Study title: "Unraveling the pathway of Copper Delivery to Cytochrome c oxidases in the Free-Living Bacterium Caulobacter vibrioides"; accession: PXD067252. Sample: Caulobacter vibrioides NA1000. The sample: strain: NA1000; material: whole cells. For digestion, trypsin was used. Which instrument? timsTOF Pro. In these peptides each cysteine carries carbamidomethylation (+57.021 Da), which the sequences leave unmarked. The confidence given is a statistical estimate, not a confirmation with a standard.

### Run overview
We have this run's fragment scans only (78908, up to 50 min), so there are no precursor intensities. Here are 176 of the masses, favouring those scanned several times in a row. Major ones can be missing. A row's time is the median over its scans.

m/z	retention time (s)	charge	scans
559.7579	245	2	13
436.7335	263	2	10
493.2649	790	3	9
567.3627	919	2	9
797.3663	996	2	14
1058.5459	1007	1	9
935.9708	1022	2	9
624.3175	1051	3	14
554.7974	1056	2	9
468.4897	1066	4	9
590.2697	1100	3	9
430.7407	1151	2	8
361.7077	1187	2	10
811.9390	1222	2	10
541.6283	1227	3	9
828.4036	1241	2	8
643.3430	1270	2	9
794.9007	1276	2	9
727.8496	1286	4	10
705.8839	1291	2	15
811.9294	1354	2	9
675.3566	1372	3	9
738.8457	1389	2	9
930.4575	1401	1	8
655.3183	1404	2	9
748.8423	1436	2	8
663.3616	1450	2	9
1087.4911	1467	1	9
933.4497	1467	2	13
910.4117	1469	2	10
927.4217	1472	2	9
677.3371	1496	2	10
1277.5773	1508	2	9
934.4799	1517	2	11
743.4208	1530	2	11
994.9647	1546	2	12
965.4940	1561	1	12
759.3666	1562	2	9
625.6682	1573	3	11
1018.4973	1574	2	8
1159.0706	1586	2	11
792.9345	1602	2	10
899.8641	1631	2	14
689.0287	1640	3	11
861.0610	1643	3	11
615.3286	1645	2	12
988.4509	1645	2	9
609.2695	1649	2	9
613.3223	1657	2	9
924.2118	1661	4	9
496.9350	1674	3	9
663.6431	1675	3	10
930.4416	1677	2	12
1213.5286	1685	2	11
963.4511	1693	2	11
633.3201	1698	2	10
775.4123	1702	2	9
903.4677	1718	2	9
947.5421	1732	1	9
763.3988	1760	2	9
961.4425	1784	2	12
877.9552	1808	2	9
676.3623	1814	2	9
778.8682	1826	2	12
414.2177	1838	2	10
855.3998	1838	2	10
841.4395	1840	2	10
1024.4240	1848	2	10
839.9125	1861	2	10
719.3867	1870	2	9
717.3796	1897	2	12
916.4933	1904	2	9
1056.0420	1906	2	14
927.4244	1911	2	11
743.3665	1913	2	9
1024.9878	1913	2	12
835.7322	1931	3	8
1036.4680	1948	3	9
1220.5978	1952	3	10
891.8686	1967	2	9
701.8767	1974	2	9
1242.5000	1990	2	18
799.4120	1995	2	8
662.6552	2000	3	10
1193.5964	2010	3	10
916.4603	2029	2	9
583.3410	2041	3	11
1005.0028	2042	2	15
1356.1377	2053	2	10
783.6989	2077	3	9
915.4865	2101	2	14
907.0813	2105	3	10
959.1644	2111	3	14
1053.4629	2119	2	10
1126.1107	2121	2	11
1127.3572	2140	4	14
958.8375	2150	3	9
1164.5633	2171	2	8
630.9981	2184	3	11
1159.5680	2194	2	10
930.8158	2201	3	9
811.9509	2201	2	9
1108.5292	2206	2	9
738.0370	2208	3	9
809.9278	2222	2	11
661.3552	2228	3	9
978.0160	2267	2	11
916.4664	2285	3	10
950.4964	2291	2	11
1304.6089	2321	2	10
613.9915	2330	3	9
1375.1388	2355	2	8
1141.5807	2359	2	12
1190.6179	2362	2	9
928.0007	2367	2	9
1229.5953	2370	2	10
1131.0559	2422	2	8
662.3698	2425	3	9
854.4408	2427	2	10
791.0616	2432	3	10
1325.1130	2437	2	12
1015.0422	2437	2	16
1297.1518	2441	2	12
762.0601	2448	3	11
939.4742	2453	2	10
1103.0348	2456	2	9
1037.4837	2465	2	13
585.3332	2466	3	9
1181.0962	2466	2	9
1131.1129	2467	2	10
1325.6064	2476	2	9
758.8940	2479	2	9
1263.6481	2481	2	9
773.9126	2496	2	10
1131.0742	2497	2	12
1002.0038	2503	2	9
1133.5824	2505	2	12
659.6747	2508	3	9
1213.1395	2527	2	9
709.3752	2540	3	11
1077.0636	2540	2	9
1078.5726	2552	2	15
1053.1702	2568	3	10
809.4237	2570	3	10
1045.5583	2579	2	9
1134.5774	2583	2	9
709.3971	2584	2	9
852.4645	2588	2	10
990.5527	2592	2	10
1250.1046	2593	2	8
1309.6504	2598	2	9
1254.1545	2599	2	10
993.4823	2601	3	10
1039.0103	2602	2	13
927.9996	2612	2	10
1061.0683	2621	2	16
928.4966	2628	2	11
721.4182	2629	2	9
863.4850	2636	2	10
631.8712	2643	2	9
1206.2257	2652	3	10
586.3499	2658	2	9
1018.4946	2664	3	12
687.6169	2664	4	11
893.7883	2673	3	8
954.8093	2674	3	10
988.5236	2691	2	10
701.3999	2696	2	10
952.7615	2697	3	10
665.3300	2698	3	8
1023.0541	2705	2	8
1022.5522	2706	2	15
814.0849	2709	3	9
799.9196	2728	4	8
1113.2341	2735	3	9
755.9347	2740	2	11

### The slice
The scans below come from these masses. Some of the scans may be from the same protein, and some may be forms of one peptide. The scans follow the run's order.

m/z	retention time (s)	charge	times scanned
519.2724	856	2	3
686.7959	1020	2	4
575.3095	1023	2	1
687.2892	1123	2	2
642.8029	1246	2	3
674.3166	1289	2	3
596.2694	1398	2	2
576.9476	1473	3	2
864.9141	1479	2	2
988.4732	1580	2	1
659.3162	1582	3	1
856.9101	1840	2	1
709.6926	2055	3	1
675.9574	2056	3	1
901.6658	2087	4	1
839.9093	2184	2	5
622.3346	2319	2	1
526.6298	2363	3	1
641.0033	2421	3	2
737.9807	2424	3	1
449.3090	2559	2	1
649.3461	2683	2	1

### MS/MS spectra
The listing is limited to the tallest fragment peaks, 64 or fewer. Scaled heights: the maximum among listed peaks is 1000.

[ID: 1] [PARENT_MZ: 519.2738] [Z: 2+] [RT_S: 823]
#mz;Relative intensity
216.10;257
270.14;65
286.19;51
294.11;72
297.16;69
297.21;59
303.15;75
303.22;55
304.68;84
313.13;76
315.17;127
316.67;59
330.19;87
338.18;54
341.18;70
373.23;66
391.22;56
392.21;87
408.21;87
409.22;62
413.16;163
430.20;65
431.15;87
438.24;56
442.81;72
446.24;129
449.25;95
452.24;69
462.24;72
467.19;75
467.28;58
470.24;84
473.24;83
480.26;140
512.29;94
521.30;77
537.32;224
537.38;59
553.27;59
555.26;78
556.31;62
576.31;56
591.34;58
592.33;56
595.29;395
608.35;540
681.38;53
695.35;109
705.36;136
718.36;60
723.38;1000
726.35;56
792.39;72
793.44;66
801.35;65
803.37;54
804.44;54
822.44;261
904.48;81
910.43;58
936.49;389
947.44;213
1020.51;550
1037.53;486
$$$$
Candidate sequences:
1. TNVDAAYRK, 99%
From: Beta-lactamase family protein (CCNA_03294, A0A0H3CB89)
Explained peaks: 723.38 [y6+]; 608.35 [y5+]; 936.49 [y8+]; 822.44 [y7+]; 216.10 [b2+]; 537.32 [y4+]; 413.16 [b4-NH3+]; 705.36 [y6-H2O+]; 315.17 [b3+]; 449.25 [y3-NH3+]; 304.68 [y5++]; 297.16 [b3-H2O+]; 430.20 [b4+]; 303.22 [y2+]; 804.44 [y7-H2O+]; 286.19 [y2-NH3+]

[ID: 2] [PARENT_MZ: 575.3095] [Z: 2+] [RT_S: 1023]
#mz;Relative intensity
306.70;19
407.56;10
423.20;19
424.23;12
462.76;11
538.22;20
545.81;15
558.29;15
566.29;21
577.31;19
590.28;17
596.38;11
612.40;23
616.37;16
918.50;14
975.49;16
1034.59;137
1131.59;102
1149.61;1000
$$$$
Candidate sequences:
1. DVAHDRPALR, 90%
From: protein O-GlcNAc transferase (CCNA_00118, A0A0H3C4I9)
Explained peaks: 1149.61 [prec+]; 1034.59 [y9+]; 612.40 [y5+]; 538.22 [b5+]; 423.20 [b4+]; 306.70 [y5++]; 975.49 [b9+]; 918.50 [y8-NH3+]; 424.23 [y7-NH3++]

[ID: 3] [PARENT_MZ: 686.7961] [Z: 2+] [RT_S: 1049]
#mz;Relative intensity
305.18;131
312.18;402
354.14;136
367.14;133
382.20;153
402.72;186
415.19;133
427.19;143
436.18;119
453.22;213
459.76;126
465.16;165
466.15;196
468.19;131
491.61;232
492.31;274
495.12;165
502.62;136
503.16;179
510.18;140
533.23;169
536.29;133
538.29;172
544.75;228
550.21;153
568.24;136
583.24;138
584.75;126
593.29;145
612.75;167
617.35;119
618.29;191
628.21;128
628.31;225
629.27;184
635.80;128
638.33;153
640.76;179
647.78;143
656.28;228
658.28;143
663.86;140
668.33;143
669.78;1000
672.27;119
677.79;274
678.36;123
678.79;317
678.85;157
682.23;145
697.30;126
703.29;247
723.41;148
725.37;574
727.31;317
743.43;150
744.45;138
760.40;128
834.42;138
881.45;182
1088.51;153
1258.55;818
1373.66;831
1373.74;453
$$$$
Candidate sequences:
1. NPGTEFAGGDDHR, 90%
From: Uncharacterized protein (CCNA_01520, A0A0H3C9L7)
Explained peaks: 1258.55 [y12+]; 312.18 [y2+]; 727.31 [y7+]; 677.79 [prec-H2O++]; 656.28 [y6+]

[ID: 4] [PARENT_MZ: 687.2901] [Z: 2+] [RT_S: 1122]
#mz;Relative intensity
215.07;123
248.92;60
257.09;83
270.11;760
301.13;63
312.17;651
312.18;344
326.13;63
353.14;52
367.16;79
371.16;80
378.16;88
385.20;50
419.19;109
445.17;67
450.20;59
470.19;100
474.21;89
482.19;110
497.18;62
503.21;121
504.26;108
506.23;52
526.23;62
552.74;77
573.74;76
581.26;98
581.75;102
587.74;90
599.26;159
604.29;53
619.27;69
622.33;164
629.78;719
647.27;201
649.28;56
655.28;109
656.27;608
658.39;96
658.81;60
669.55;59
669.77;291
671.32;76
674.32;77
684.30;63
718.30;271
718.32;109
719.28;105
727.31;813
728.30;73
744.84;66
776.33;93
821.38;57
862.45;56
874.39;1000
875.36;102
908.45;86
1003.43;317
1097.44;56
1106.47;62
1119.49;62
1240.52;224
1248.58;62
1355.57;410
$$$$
Compared with scan 3, the neutral mass is about 0.99 Da heavier. Shared peaks include scan 3's y2+, y6+ and y7+.
Candidate sequences:
1. N[+0.9840]PGTEFAGGDDHR, 99%
From: Uncharacterized protein (CCNA_01520, A0A0H3C9L7)
Explained peaks: 874.39 [y8+]; 727.31 [y7+]; 270.11 [b3+]; 629.78 [y12++]; 312.17 [y2+]; 656.27 [y6+]; 1003.43 [y9+]; 718.30 [b7+]; 1240.52 [y12-H2O+]; 647.27 [b6+]; 599.26 [y5+]; 482.19 [b5-H2O+]; 581.26 [y11++]; 378.16 [internal TEF]; 371.16 [b4+]; 552.74 [y10++]; 619.27 [a6+]; 353.14 [b4-H2O+]

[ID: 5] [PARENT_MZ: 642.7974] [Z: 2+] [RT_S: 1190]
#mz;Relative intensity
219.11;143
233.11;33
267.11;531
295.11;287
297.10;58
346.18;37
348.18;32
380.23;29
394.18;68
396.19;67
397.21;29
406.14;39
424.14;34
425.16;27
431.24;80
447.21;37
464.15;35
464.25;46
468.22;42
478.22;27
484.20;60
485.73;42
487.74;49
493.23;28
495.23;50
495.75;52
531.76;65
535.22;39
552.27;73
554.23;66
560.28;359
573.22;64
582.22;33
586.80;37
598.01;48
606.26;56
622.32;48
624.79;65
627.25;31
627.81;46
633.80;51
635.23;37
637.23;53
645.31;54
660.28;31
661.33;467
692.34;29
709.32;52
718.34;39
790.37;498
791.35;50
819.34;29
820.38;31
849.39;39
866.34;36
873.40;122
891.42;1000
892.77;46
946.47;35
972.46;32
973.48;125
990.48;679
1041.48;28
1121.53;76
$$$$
Candidate sequences:
1. YMVTETEQQR, 99%
From: protein O-GlcNAc transferase (CCNA_00118, A0A0H3C4I9)
Explained peaks: 891.42 [y7+]; 990.48 [y8+]; 267.11 [a2+]; 790.37 [y6+]; 661.33 [y5+]; 560.28 [y4+]; 295.11 [b2+]; 873.40 [y7-H2O+]; 431.24 [y3+]; 1121.53 [y9+]; 394.18 [b3+]; 606.26 [b5-H2O+]; 495.75 [y8++]; 633.80 [prec-H2O++]; 495.23 [b4+]; 972.46 [y8-H2O+]

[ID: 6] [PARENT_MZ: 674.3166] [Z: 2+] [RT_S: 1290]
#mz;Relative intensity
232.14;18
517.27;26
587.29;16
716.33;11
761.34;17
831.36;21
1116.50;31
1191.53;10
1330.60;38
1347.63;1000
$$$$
Candidate sequences:
1. RFAPDEDAVDGR, 90%
From: Uncharacterized protein (CCNA_01520, A0A0H3C9L7)
Explained peaks: 1347.63 [prec+]; 1116.50 [b10+]; 517.27 [y5+]; 831.36 [b7+]; 232.14 [y2+]; 761.34 [y7+]; 587.29 [b5+]; 716.33 [b6+]; 1191.53 [y11+]

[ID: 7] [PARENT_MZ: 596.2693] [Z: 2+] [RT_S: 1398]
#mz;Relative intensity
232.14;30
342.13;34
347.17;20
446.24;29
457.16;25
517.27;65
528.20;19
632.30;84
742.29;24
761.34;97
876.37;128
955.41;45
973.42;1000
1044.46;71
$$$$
Against scan 6, the neutral mass is about 156.09 Da lighter. Shared peaks include that scan's y2+, y5+ and y7+.
Candidate sequences:
1. FAPDEDAVDGR, 99%
From: Uncharacterized protein (CCNA_01520, A0A0H3C9L7)
Explained peaks: 973.42 [y9+]; 876.37 [y8+]; 761.34 [y7+]; 632.30 [y6+]; 1044.46 [y10+]; 517.27 [y5+]; 955.41 [y9-H2O+]; 342.13 [internal PDE]; 232.14 [y2+]; 446.24 [y4+]; 457.16 [internal PDED]; 347.17 [y3+]; 528.20 [internal PDEDA]

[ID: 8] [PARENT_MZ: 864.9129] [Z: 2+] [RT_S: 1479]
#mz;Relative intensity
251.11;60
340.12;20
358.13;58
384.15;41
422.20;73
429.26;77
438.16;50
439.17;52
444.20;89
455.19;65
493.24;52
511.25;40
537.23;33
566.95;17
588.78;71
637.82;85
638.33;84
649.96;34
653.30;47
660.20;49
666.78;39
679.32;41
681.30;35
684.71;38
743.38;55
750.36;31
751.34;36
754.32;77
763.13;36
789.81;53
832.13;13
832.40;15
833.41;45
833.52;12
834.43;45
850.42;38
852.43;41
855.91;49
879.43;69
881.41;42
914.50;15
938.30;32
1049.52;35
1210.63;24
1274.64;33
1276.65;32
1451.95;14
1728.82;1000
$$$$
Candidate sequences:
1. GPNDAPQAVGTEVAQM[+15.9949]K, 90%
From: Cell division protein FtsN (ftsN, B8GX61)
Explained peaks: 1728.82 [prec+]; 637.82 [y12++]; 422.20 [y3+]; 879.43 [y8+]; 455.19 [b5+]; 251.11 [b3-H2O+]; 493.24 [y4+]; 438.16 [b5-NH3+]; 855.91 [prec-H2O++]; 384.15 [b4+]; 850.42 [b9+]; 751.34 [b8+]; 1049.52 [y10+]; 1274.64 [y12+]; 832.40 [b9-H2O+]

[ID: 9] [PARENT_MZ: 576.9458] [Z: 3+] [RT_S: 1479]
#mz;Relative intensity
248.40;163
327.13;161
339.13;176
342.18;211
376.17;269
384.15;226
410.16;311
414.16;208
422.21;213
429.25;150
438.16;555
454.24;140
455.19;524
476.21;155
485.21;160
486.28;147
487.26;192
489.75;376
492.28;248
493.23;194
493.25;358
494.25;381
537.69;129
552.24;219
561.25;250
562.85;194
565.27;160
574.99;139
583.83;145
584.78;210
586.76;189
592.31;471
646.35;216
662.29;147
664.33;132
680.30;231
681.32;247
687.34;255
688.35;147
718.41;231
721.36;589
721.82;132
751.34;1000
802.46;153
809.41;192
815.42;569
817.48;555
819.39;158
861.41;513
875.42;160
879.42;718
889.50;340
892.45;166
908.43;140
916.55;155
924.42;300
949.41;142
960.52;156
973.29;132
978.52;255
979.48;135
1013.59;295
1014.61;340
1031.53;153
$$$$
Same neutral mass as scan 8, in a different charge state and at about the same time. The peaks in common include that scan's b4+, b5+, b8+, y3+, y4+ and y8+.
Candidate sequences:
1. GPNDAPQAVGTEVAQM[+15.9949]K, 99%
From: Cell division protein FtsN (ftsN, B8GX61)
Explained peaks: 751.34 [b8+]; 879.42 [y8+]; 721.36 [y6+]; 815.42 [y8-CH4SO+]; 438.16 [b5-NH3+]; 455.19 [b5+]; 861.41 [y8-H2O+]; 592.31 [y5+]; 489.75 [y9++]; 493.25 [y4+]; 680.30 [b7+]; 384.15 [b4+]; 552.24 [b6+]; 422.21 [y3+]; 327.13 [internal PND]; 476.21 [y4-NH3+]; 1031.53 [y10-H2O+]; 429.25 [y4-CH4SO+]; 662.29 [b7-H2O+]; 664.33 [y13-H2O++]

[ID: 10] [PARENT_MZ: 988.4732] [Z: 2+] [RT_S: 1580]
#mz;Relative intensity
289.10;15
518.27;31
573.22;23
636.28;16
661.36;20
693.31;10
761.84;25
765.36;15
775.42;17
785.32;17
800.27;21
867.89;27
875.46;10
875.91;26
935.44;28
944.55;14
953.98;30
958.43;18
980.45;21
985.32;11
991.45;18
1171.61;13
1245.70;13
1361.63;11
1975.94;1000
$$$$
Candidate sequences:
1. LKPDYSEAHCNLGCALK, 90%
From: protein O-GlcNAc transferase (CCNA_00118, A0A0H3C4I9)
Explained peaks: 1975.94 [prec+]; 935.44 [y8+]; 867.89 [y15++]; 761.84 [y13++]; 661.36 [y6+]; 775.42 [y7+]

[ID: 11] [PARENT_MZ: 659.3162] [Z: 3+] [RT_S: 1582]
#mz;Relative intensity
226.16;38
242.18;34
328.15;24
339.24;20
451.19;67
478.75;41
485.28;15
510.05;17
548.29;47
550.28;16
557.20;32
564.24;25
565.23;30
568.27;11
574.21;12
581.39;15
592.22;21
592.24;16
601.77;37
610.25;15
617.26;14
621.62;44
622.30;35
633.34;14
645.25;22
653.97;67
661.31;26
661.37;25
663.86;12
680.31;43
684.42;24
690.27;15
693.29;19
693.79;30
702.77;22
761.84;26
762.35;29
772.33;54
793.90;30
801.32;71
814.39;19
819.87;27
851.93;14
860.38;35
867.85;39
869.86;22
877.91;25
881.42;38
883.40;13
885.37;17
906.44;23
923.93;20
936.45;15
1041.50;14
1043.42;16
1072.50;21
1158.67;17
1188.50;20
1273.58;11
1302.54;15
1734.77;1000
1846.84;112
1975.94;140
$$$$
Candidate sequences:
1. LKPDYSEAHCNLGCALK, 99%
From: protein O-GlcNAc transferase (CCNA_00118, A0A0H3C4I9)
Explained peaks: 1734.77 [y15+]; 548.29 [y5+]; 621.62 [y16+++]; 680.31 [y12++]; 242.18 [b2+]; 761.84 [y13++]; 661.37 [y6+]; 592.22 [internal PDYSE]; 1072.50 [y9+]; 339.24 [b3+]; 1041.50 [b9+]

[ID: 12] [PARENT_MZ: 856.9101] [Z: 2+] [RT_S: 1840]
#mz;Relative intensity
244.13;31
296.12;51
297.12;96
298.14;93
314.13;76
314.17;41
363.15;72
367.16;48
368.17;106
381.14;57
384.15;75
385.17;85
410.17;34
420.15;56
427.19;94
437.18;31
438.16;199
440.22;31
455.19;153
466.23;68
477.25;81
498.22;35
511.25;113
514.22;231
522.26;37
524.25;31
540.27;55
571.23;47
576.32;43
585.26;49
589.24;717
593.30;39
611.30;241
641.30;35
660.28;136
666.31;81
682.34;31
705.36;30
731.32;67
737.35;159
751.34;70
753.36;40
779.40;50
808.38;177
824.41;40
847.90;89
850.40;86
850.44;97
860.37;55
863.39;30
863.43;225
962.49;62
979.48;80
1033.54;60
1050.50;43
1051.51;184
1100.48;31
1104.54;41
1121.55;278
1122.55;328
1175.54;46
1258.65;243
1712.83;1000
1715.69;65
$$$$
Compared with scan 8, the neutral mass is about 16.01 Da lighter. Shared peaks include that scan's b4+, b5+, b8+ and b9+. Moved by the same mass: that scan's y8+ to 863.43, y12+ to 1258.65.
Candidate sequences:
1. GPNDAPQAVGTEVAQMK, 90%
From: Cell division protein FtsN (ftsN, B8GX61)
Explained peaks: 1712.83 [prec+]; 1258.65 [y12+]; 863.43 [y8+]; 438.16 [b5-NH3+]; 455.19 [b5+]; 427.19 [a5+]; 847.90 [prec-H2O++]; 850.40 [b9+]; 477.25 [y4+]; 384.15 [b4+]; 751.34 [b8+]; 962.49 [y9+]; 1033.54 [y10+]; 576.32 [y5+]; 437.18 [b5-H2O+]; 705.36 [y6+]
Apparently also in the isolation window: ELAPEAPAAEAAPESAEG, 2+, precursor 855.40. Ions: 314.17 [b3+]; 363.15 [y4+]; 540.27 [b5+]; 589.24 [y6+]; 611.30 [b6+]; 660.28 [y7+]; 731.32 [y8+]; 779.40 [b8+]; 850.44 [b9+]; 860.37 [y9+]; 979.48 [b10+]; 1050.50 [b11+]; 1121.55 [b12+]

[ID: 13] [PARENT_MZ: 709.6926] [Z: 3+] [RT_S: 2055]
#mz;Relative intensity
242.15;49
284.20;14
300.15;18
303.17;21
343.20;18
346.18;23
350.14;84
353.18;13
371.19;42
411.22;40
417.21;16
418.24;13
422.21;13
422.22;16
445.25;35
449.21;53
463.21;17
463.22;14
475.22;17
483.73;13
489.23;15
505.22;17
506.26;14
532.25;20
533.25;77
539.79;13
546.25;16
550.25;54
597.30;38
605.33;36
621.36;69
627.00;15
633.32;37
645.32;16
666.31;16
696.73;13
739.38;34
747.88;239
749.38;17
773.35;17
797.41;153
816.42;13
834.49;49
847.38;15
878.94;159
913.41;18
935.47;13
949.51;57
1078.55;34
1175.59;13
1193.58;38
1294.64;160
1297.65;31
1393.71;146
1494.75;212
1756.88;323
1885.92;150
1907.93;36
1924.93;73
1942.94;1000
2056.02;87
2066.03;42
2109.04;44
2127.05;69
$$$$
Candidate sequences:
1. ALGEYVTVTDEDGRPLTYK, 99%
From: Uncharacterized protein (CCNA_01520, A0A0H3C9L7)
Explained peaks: 1942.94 [y17+]; 1756.88 [y15+]; 747.88 [y13++]; 1494.75 [y13+]; 1294.64 [y11+]; 878.94 [y15++]; 797.41 [y14++]; 1885.92 [y16+]; 1393.71 [y12+]; 2056.02 [y18+]; 350.14 [internal GEY]; 1924.93 [y17-H2O+]; 621.36 [y5+]; 2127.05 [prec+]; 949.51 [y8+]; 449.21 [internal GEYV]; 834.49 [y7+]; 242.15 [b3+]; 371.19 [b4+]; 411.22 [y3+]; 1193.58 [y10+]; 597.30 [y10++]; 633.32 [b6+]; 605.33 [a6+]; 1078.55 [y9+]; 343.20 [a4+]; 300.15 [internal LGE]; 1175.59 [y10-H2O+]; 539.79 [y9++]

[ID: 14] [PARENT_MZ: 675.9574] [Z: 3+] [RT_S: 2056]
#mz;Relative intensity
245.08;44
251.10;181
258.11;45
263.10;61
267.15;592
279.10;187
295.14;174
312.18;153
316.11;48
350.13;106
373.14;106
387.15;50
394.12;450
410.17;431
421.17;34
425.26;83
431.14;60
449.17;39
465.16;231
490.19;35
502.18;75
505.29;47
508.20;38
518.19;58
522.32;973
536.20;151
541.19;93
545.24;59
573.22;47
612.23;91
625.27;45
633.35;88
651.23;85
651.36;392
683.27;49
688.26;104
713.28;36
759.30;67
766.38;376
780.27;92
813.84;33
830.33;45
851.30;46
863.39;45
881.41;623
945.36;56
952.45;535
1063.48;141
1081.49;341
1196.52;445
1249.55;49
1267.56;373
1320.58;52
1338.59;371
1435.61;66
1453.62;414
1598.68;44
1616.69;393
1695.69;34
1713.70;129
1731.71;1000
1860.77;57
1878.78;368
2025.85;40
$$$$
Candidate sequences:
1. FFDYDAADEADDEPLHR, 99%
From: Uncharacterized protein (CCNA_01520, A0A0H3C9L7)
Explained peaks: 1731.71 [y15+]; 522.32 [y4+]; 881.41 [y7+]; 267.15 [a2+]; 952.45 [y8+]; 394.12 [internal DYD]; 1196.52 [y10+]; 410.17 [b3+]; 1453.62 [y13+]; 1616.69 [y14+]; 651.36 [y5+]; 766.38 [y6+]; 1267.56 [y11+]; 1338.59 [y12+]; 1878.78 [y16+]; 1081.49 [y9+]; 465.16 [internal DYDA]; 279.10 [internal DY]; 251.10 [internal DY-CO]; 295.14 [b2+]; 312.18 [y2+]; 1063.48 [y9-H2O+]; 1713.70 [y15-H2O+]; 350.13 [internal YDA]; 373.14 [internal DAAD]; 688.26 [b5+]; 541.19 [internal FDYD]; 633.35 [y5-H2O+]; 425.26 [y3+]; 759.30 [b6+]; 1435.61 [y13-H2O+]; 263.10 [internal FD]; 431.14 [internal DEAD]; 1860.77 [y16-H2O+]; 945.36 [b8+]; 1320.58 [y12-H2O+]; 387.15 [internal AADE]; 1249.55 [y11-H2O+]; 316.11 [internal ADE]; 505.29 [y4-NH3+]; 625.27 [y11-H2O++]; 258.11 [internal DAA]; 830.33 [b7+]; 1598.68 [y14-H2O+]; 245.08 [internal DE]; 2025.85 [prec+]; 421.17 [internal YDAA]

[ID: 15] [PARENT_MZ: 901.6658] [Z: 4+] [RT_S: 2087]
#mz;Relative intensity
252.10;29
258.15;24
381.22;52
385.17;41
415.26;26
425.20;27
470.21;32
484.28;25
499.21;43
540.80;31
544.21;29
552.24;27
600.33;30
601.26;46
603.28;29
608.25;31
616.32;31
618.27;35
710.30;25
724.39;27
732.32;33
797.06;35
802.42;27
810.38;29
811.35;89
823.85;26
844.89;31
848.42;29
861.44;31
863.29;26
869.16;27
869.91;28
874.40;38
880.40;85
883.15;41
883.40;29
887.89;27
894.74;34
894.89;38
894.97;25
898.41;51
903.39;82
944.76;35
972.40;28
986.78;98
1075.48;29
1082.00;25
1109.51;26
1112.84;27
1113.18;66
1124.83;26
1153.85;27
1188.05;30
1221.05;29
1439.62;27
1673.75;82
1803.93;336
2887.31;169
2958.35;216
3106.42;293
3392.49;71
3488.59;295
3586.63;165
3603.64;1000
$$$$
Candidate sequences:
1. NPGTEFAGGDDHRGYALTAPLTEDGHIDEGEYAK, 90%
From: Uncharacterized protein (CCNA_01520, A0A0H3C9L7)
Explained peaks: 3603.64 [prec+]; 2958.35 [y28+]; 2887.31 [y27+]; 986.78 [y28+++]; 811.35 [y7+]; 1673.75 [y15+]; 3392.49 [y32+]; 381.22 [y3+]; 499.21 [b5+]; 732.32 [y13++]; 848.42 [y23+++]; 252.10 [b3-NH3+]

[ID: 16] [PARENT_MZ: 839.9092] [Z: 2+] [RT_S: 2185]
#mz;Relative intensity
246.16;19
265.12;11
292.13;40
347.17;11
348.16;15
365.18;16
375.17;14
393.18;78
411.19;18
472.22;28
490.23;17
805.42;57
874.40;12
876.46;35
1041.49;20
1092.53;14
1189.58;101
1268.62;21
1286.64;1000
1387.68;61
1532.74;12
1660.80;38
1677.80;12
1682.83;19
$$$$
Candidate sequences:
1. GAYTPPTDAPLSFDAR, 90%
From: Cell division protein FtsN (ftsN, B8GX61)
Explained peaks: 1286.64 [y12+]; 1189.58 [y11+]; 393.18 [b4+]; 1387.68 [y13+]; 805.42 [y7+]; 292.13 [b3+]; 876.46 [y8+]; 472.22 [b5-H2O+]; 1268.62 [y12-H2O+]; 246.16 [y2+]; 411.19 [internal PPTD]; 490.23 [b5+]; 365.18 [a4+]; 1092.53 [y10+]; 375.17 [b4-H2O+]; 874.40 [b9+]; 1532.74 [y14-H2O+]; 265.12 [internal YT]

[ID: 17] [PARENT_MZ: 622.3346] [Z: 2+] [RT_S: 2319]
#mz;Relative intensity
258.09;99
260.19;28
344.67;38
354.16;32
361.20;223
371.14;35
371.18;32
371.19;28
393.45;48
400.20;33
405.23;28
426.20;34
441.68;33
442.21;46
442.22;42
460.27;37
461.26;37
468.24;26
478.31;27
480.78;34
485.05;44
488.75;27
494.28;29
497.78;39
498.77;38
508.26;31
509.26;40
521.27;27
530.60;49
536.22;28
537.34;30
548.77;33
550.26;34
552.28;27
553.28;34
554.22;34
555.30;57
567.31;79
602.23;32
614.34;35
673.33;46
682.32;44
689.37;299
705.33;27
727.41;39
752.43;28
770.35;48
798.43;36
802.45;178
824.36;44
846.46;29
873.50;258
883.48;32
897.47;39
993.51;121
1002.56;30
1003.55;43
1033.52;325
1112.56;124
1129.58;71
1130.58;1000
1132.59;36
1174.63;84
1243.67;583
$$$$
Candidate sequences:
1. LPCALTQVWR, 99%
From: Beta-lactamase family protein (CCNA_03294, A0A0H3CB89)
Explained peaks: 1130.58 [y9+]; 1243.67 [prec+]; 1033.52 [y8+]; 689.37 [y5+]; 873.50 [y7+]; 361.20 [y2+]; 802.45 [y6+]; 1112.56 [y9-H2O+]; 258.09 [internal PC]; 555.30 [b5+]; 442.21 [b4+]; 460.27 [y3+]; 371.18 [b3+]; 883.48 [b8+]; 508.26 [y8-H2O++]

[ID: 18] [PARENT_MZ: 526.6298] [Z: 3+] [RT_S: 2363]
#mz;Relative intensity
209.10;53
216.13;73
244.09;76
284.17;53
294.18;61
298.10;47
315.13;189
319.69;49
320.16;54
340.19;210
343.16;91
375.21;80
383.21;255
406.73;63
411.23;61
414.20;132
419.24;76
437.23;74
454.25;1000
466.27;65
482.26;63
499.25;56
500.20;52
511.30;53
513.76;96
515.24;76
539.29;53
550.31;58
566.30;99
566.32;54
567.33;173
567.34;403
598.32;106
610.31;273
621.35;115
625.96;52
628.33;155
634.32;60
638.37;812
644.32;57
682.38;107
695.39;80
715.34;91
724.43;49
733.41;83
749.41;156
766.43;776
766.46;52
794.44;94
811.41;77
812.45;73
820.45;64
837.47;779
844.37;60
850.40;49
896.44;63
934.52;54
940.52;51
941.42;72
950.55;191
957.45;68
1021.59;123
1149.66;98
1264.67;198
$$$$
Candidate sequences:
1. LTVDQALAQAIAAHR, 99%
From: protein O-GlcNAc transferase (CCNA_00118, A0A0H3C4I9)
Explained peaks: 454.25 [y4+]; 638.37 [y6+]; 837.47 [y8+]; 766.43 [y7+]; 610.31 [b6-H2O+]; 383.21 [y3+]; 1264.67 [y12+]; 950.55 [y9+]; 315.13 [internal DQA]; 567.33 [y5+]; 749.41 [y7-NH3+]; 628.33 [b6+]; 414.20 [internal VDQA]; 1021.59 [y10+]; 621.35 [y6-NH3+]; 682.38 [y13++]; 1149.66 [y11+]; 794.44 [b8-H2O+]; 375.21 [y7-NH3++]; 244.09 [internal DQ]; 419.24 [y8++]; 437.23 [y4-NH3+]; 812.45 [b8+]; 820.45 [y8-NH3+]; 411.23 [b4-H2O+]; 550.31 [y5-NH3+]; 511.30 [y10++]; 284.17 [y5++]; 539.29 [b5-H2O+]; 940.52 [b9+]; 319.69 [y6++]

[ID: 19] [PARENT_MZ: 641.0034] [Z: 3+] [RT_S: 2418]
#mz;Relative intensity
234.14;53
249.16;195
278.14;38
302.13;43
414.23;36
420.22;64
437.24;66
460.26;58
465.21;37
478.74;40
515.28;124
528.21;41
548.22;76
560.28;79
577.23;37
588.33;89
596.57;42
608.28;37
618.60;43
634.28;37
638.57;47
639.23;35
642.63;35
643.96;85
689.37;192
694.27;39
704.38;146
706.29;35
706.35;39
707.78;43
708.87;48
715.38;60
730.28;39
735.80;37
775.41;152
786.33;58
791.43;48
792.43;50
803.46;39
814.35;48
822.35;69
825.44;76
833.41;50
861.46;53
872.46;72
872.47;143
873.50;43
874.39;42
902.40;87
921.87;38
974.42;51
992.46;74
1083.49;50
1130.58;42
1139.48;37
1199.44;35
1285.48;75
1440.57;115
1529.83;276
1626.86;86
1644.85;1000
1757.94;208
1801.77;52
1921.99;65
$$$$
Against scan 17, this peptide measures about 677.33 Da heavier. The peaks in common include scan 17's y3+, y5+, y7+ and y9+.
Candidate sequences:
1. YIDTGKLPCALTQVWR, 99%
From: Beta-lactamase family protein (CCNA_03294, A0A0H3CB89)
Explained peaks: 1644.85 [y14+]; 1529.83 [y13+]; 1757.94 [y15+]; 249.16 [a2+]; 689.37 [y5+]; 588.33 [y4+]; 1626.86 [y14-H2O+]; 560.28 [b10++]; 460.26 [y3+]; 791.43 [b7+]; 873.50 [y7+]; 1130.58 [y9+]; 414.23 [internal ALTQ]

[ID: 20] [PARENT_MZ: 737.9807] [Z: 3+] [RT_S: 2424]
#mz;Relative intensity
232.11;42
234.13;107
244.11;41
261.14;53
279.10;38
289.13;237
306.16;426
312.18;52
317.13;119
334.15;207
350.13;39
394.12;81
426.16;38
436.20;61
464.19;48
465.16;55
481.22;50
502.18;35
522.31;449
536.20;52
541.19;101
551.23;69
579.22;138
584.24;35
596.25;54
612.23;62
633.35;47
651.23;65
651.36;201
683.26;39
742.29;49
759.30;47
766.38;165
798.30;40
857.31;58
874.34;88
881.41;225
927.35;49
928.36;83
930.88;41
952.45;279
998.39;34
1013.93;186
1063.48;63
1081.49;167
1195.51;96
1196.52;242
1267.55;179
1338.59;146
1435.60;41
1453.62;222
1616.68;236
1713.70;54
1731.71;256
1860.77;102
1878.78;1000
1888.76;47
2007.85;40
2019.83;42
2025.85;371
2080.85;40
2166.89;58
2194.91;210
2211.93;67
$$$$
Compared with scan 14, the neutral mass is about 186.07 Da heavier. The peaks in common include scan 14's y9+, y10+, y11+, y12+, y13+, y14+, y15+ and y16+. Shifted by that mass: that scan's b3+ to 596.25 (b4+ here), b5+ to 874.34 (b6+ here).
Candidate sequences:
1. WFFDYDAADEADDEPLHR, 99%
From: Uncharacterized protein (CCNA_01520, A0A0H3C9L7)
Explained peaks: 1878.78 [y16+]; 522.31 [y4+]; 306.16 [a2+]; 2025.85 [y17+]; 952.45 [y8+]; 1731.71 [y15+]; 1196.52 [y10+]; 1616.68 [y14+]; 881.41 [y7+]; 1453.62 [y13+]; 334.15 [b2+]; 651.36 [y5+]; 1267.55 [y11+]; 1081.49 [y9+]; 766.38 [y6+]; 1338.59 [y12+]; 1860.77 [y16-H2O+]; 541.19 [internal FDYD]; 874.34 [b6+]; 394.12 [internal DYD]; 2211.93 [prec+]; 1063.48 [y9-H2O+]; 465.16 [internal DYDA]; 1713.70 [y15-H2O+]; 596.25 [b4+]; 312.18 [y2+]; 633.35 [y5-H2O+]; 1435.60 [y13-H2O+]; 930.88 [y16-H2O++]; 2007.85 [y17-H2O+]; 350.13 [internal YDA]; 279.10 [internal DY]; 426.16 [internal FDY]

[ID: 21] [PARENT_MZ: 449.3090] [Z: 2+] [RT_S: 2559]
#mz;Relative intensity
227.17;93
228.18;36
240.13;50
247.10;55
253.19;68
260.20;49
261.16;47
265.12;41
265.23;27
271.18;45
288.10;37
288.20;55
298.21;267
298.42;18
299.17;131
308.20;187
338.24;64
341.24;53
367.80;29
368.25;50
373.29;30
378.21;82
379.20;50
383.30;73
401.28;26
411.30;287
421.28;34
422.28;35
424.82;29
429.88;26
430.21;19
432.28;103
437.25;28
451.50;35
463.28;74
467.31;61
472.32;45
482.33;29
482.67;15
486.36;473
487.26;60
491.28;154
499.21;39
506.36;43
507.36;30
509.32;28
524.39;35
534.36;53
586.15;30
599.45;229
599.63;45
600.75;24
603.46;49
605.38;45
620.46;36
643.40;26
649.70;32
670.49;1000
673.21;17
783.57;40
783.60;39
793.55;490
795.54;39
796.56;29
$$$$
Candidate sequences:
1. NLAILLLK, 99%
From: protein O-GlcNAc transferase (CCNA_00118, A0A0H3C4I9)
Explained peaks: 670.49 [y6+]; 486.36 [y4+]; 411.30 [internal LAIL]; 298.21 [internal LAI]; 599.45 [y5+]; 299.17 [b3+]; 260.20 [y2+]; 271.18 [a3+]; 783.57 [y7+]

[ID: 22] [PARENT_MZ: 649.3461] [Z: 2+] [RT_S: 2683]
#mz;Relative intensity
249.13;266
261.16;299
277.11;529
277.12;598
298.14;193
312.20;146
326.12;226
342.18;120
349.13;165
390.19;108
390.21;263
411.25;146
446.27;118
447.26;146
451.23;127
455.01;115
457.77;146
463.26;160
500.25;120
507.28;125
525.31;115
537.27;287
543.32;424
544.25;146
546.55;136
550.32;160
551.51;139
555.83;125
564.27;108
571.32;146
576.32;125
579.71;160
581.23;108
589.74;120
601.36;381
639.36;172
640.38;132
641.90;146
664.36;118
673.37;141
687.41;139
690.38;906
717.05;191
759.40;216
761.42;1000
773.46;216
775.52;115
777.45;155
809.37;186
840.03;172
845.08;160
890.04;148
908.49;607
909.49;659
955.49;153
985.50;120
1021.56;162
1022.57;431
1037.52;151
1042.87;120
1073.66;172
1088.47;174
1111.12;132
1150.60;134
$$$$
Candidate sequences:
1. FELFAFPTTPK, 99%
From: protein O-GlcNAc transferase (CCNA_00118, A0A0H3C4I9)
Explained peaks: 761.42 [y7+]; 690.38 [y6+]; 908.49 [y8+]; 277.12 [b2+]; 543.32 [y5+]; 537.27 [b4+]; 249.13 [a2+]; 390.21 [b3+]; 1021.56 [y9+]; 1150.60 [y10+]; 525.31 [y5-H2O+]

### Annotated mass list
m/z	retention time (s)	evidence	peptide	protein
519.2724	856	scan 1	TNVDAAYRK	Beta-lactamase family protein (A0A0H3CB89)
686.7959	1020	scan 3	NPGTEFAGGDDHR	Uncharacterized protein (A0A0H3C9L7)
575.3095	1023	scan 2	DVAHDRPALR	protein O-GlcNAc transferase (A0A0H3C4I9)
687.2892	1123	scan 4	N[+0.9840]PGTEFAGGDDHR	Uncharacterized protein (A0A0H3C9L7)
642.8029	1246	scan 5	YMVTETEQQR	protein O-GlcNAc transferase (A0A0H3C4I9)
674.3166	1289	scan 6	RFAPDEDAVDGR	Uncharacterized protein (A0A0H3C9L7)
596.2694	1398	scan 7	FAPDEDAVDGR	Uncharacterized protein (A0A0H3C9L7)
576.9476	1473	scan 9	GPNDAPQAVGTEVAQM[+15.9949]K	ftsN
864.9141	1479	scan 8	GPNDAPQAVGTEVAQM[+15.9949]K	ftsN
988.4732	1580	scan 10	LKPDYSEAHCNLGCALK	protein O-GlcNAc transferase (A0A0H3C4I9)
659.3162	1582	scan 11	LKPDYSEAHCNLGCALK	protein O-GlcNAc transferase (A0A0H3C4I9)
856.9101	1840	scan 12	GPNDAPQAVGTEVAQMK	ftsN
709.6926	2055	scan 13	ALGEYVTVTDEDGRPLTYK	Uncharacterized protein (A0A0H3C9L7)
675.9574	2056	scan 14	FFDYDAADEADDEPLHR	Uncharacterized protein (A0A0H3C9L7)
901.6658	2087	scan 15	NPGTEFAGGDDHRGYALTAPLTEDGHIDEGEYAK	Uncharacterized protein (A0A0H3C9L7)
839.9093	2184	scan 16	GAYTPPTDAPLSFDAR	ftsN
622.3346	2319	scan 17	LPCALTQVWR	Beta-lactamase family protein (A0A0H3CB89)
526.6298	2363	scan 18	LTVDQALAQAIAAHR	protein O-GlcNAc transferase (A0A0H3C4I9)
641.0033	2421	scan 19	YIDTGKLPCALTQVWR	Beta-lactamase family protein (A0A0H3CB89)
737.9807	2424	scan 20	WFFDYDAADEADDEPLHR	Uncharacterized protein (A0A0H3C9L7)
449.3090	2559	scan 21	NLAILLLK	protein O-GlcNAc transferase (A0A0H3C4I9)
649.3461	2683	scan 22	FELFAFPTTPK	protein O-GlcNAc transferase (A0A0H3C4I9)

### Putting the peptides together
- Scans 1, 17 and 19: 3 peptides of Beta-lactamase family protein (CCNA_03294, A0A0H3CB89). These scans cover residues 25-40 and 146-154 of its 408 residues.
- Scans 2, 5, 10, 11, 18, 21 and 22: 6 peptides of protein O-GlcNAc transferase (CCNA_00118, A0A0H3C4I9). These scans cover residues 3-17, 196-203, 254-270, 409-419, 503-512 and 696-705 of its 747 residues.
- Scans 3, 4, 6, 7, 13, 14, 15 and 20: 7 peptides of Uncharacterized protein (CCNA_01520, A0A0H3C9L7). These scans cover residues 13-46, 55-66, 74-91 and 98-116 of its 124 residues.
- Scans 8, 9, 12 and 16: 2 peptides of Cell division protein FtsN (ftsN, B8GX61). These scans cover residues 7-22 and 59-75 of its 266 residues.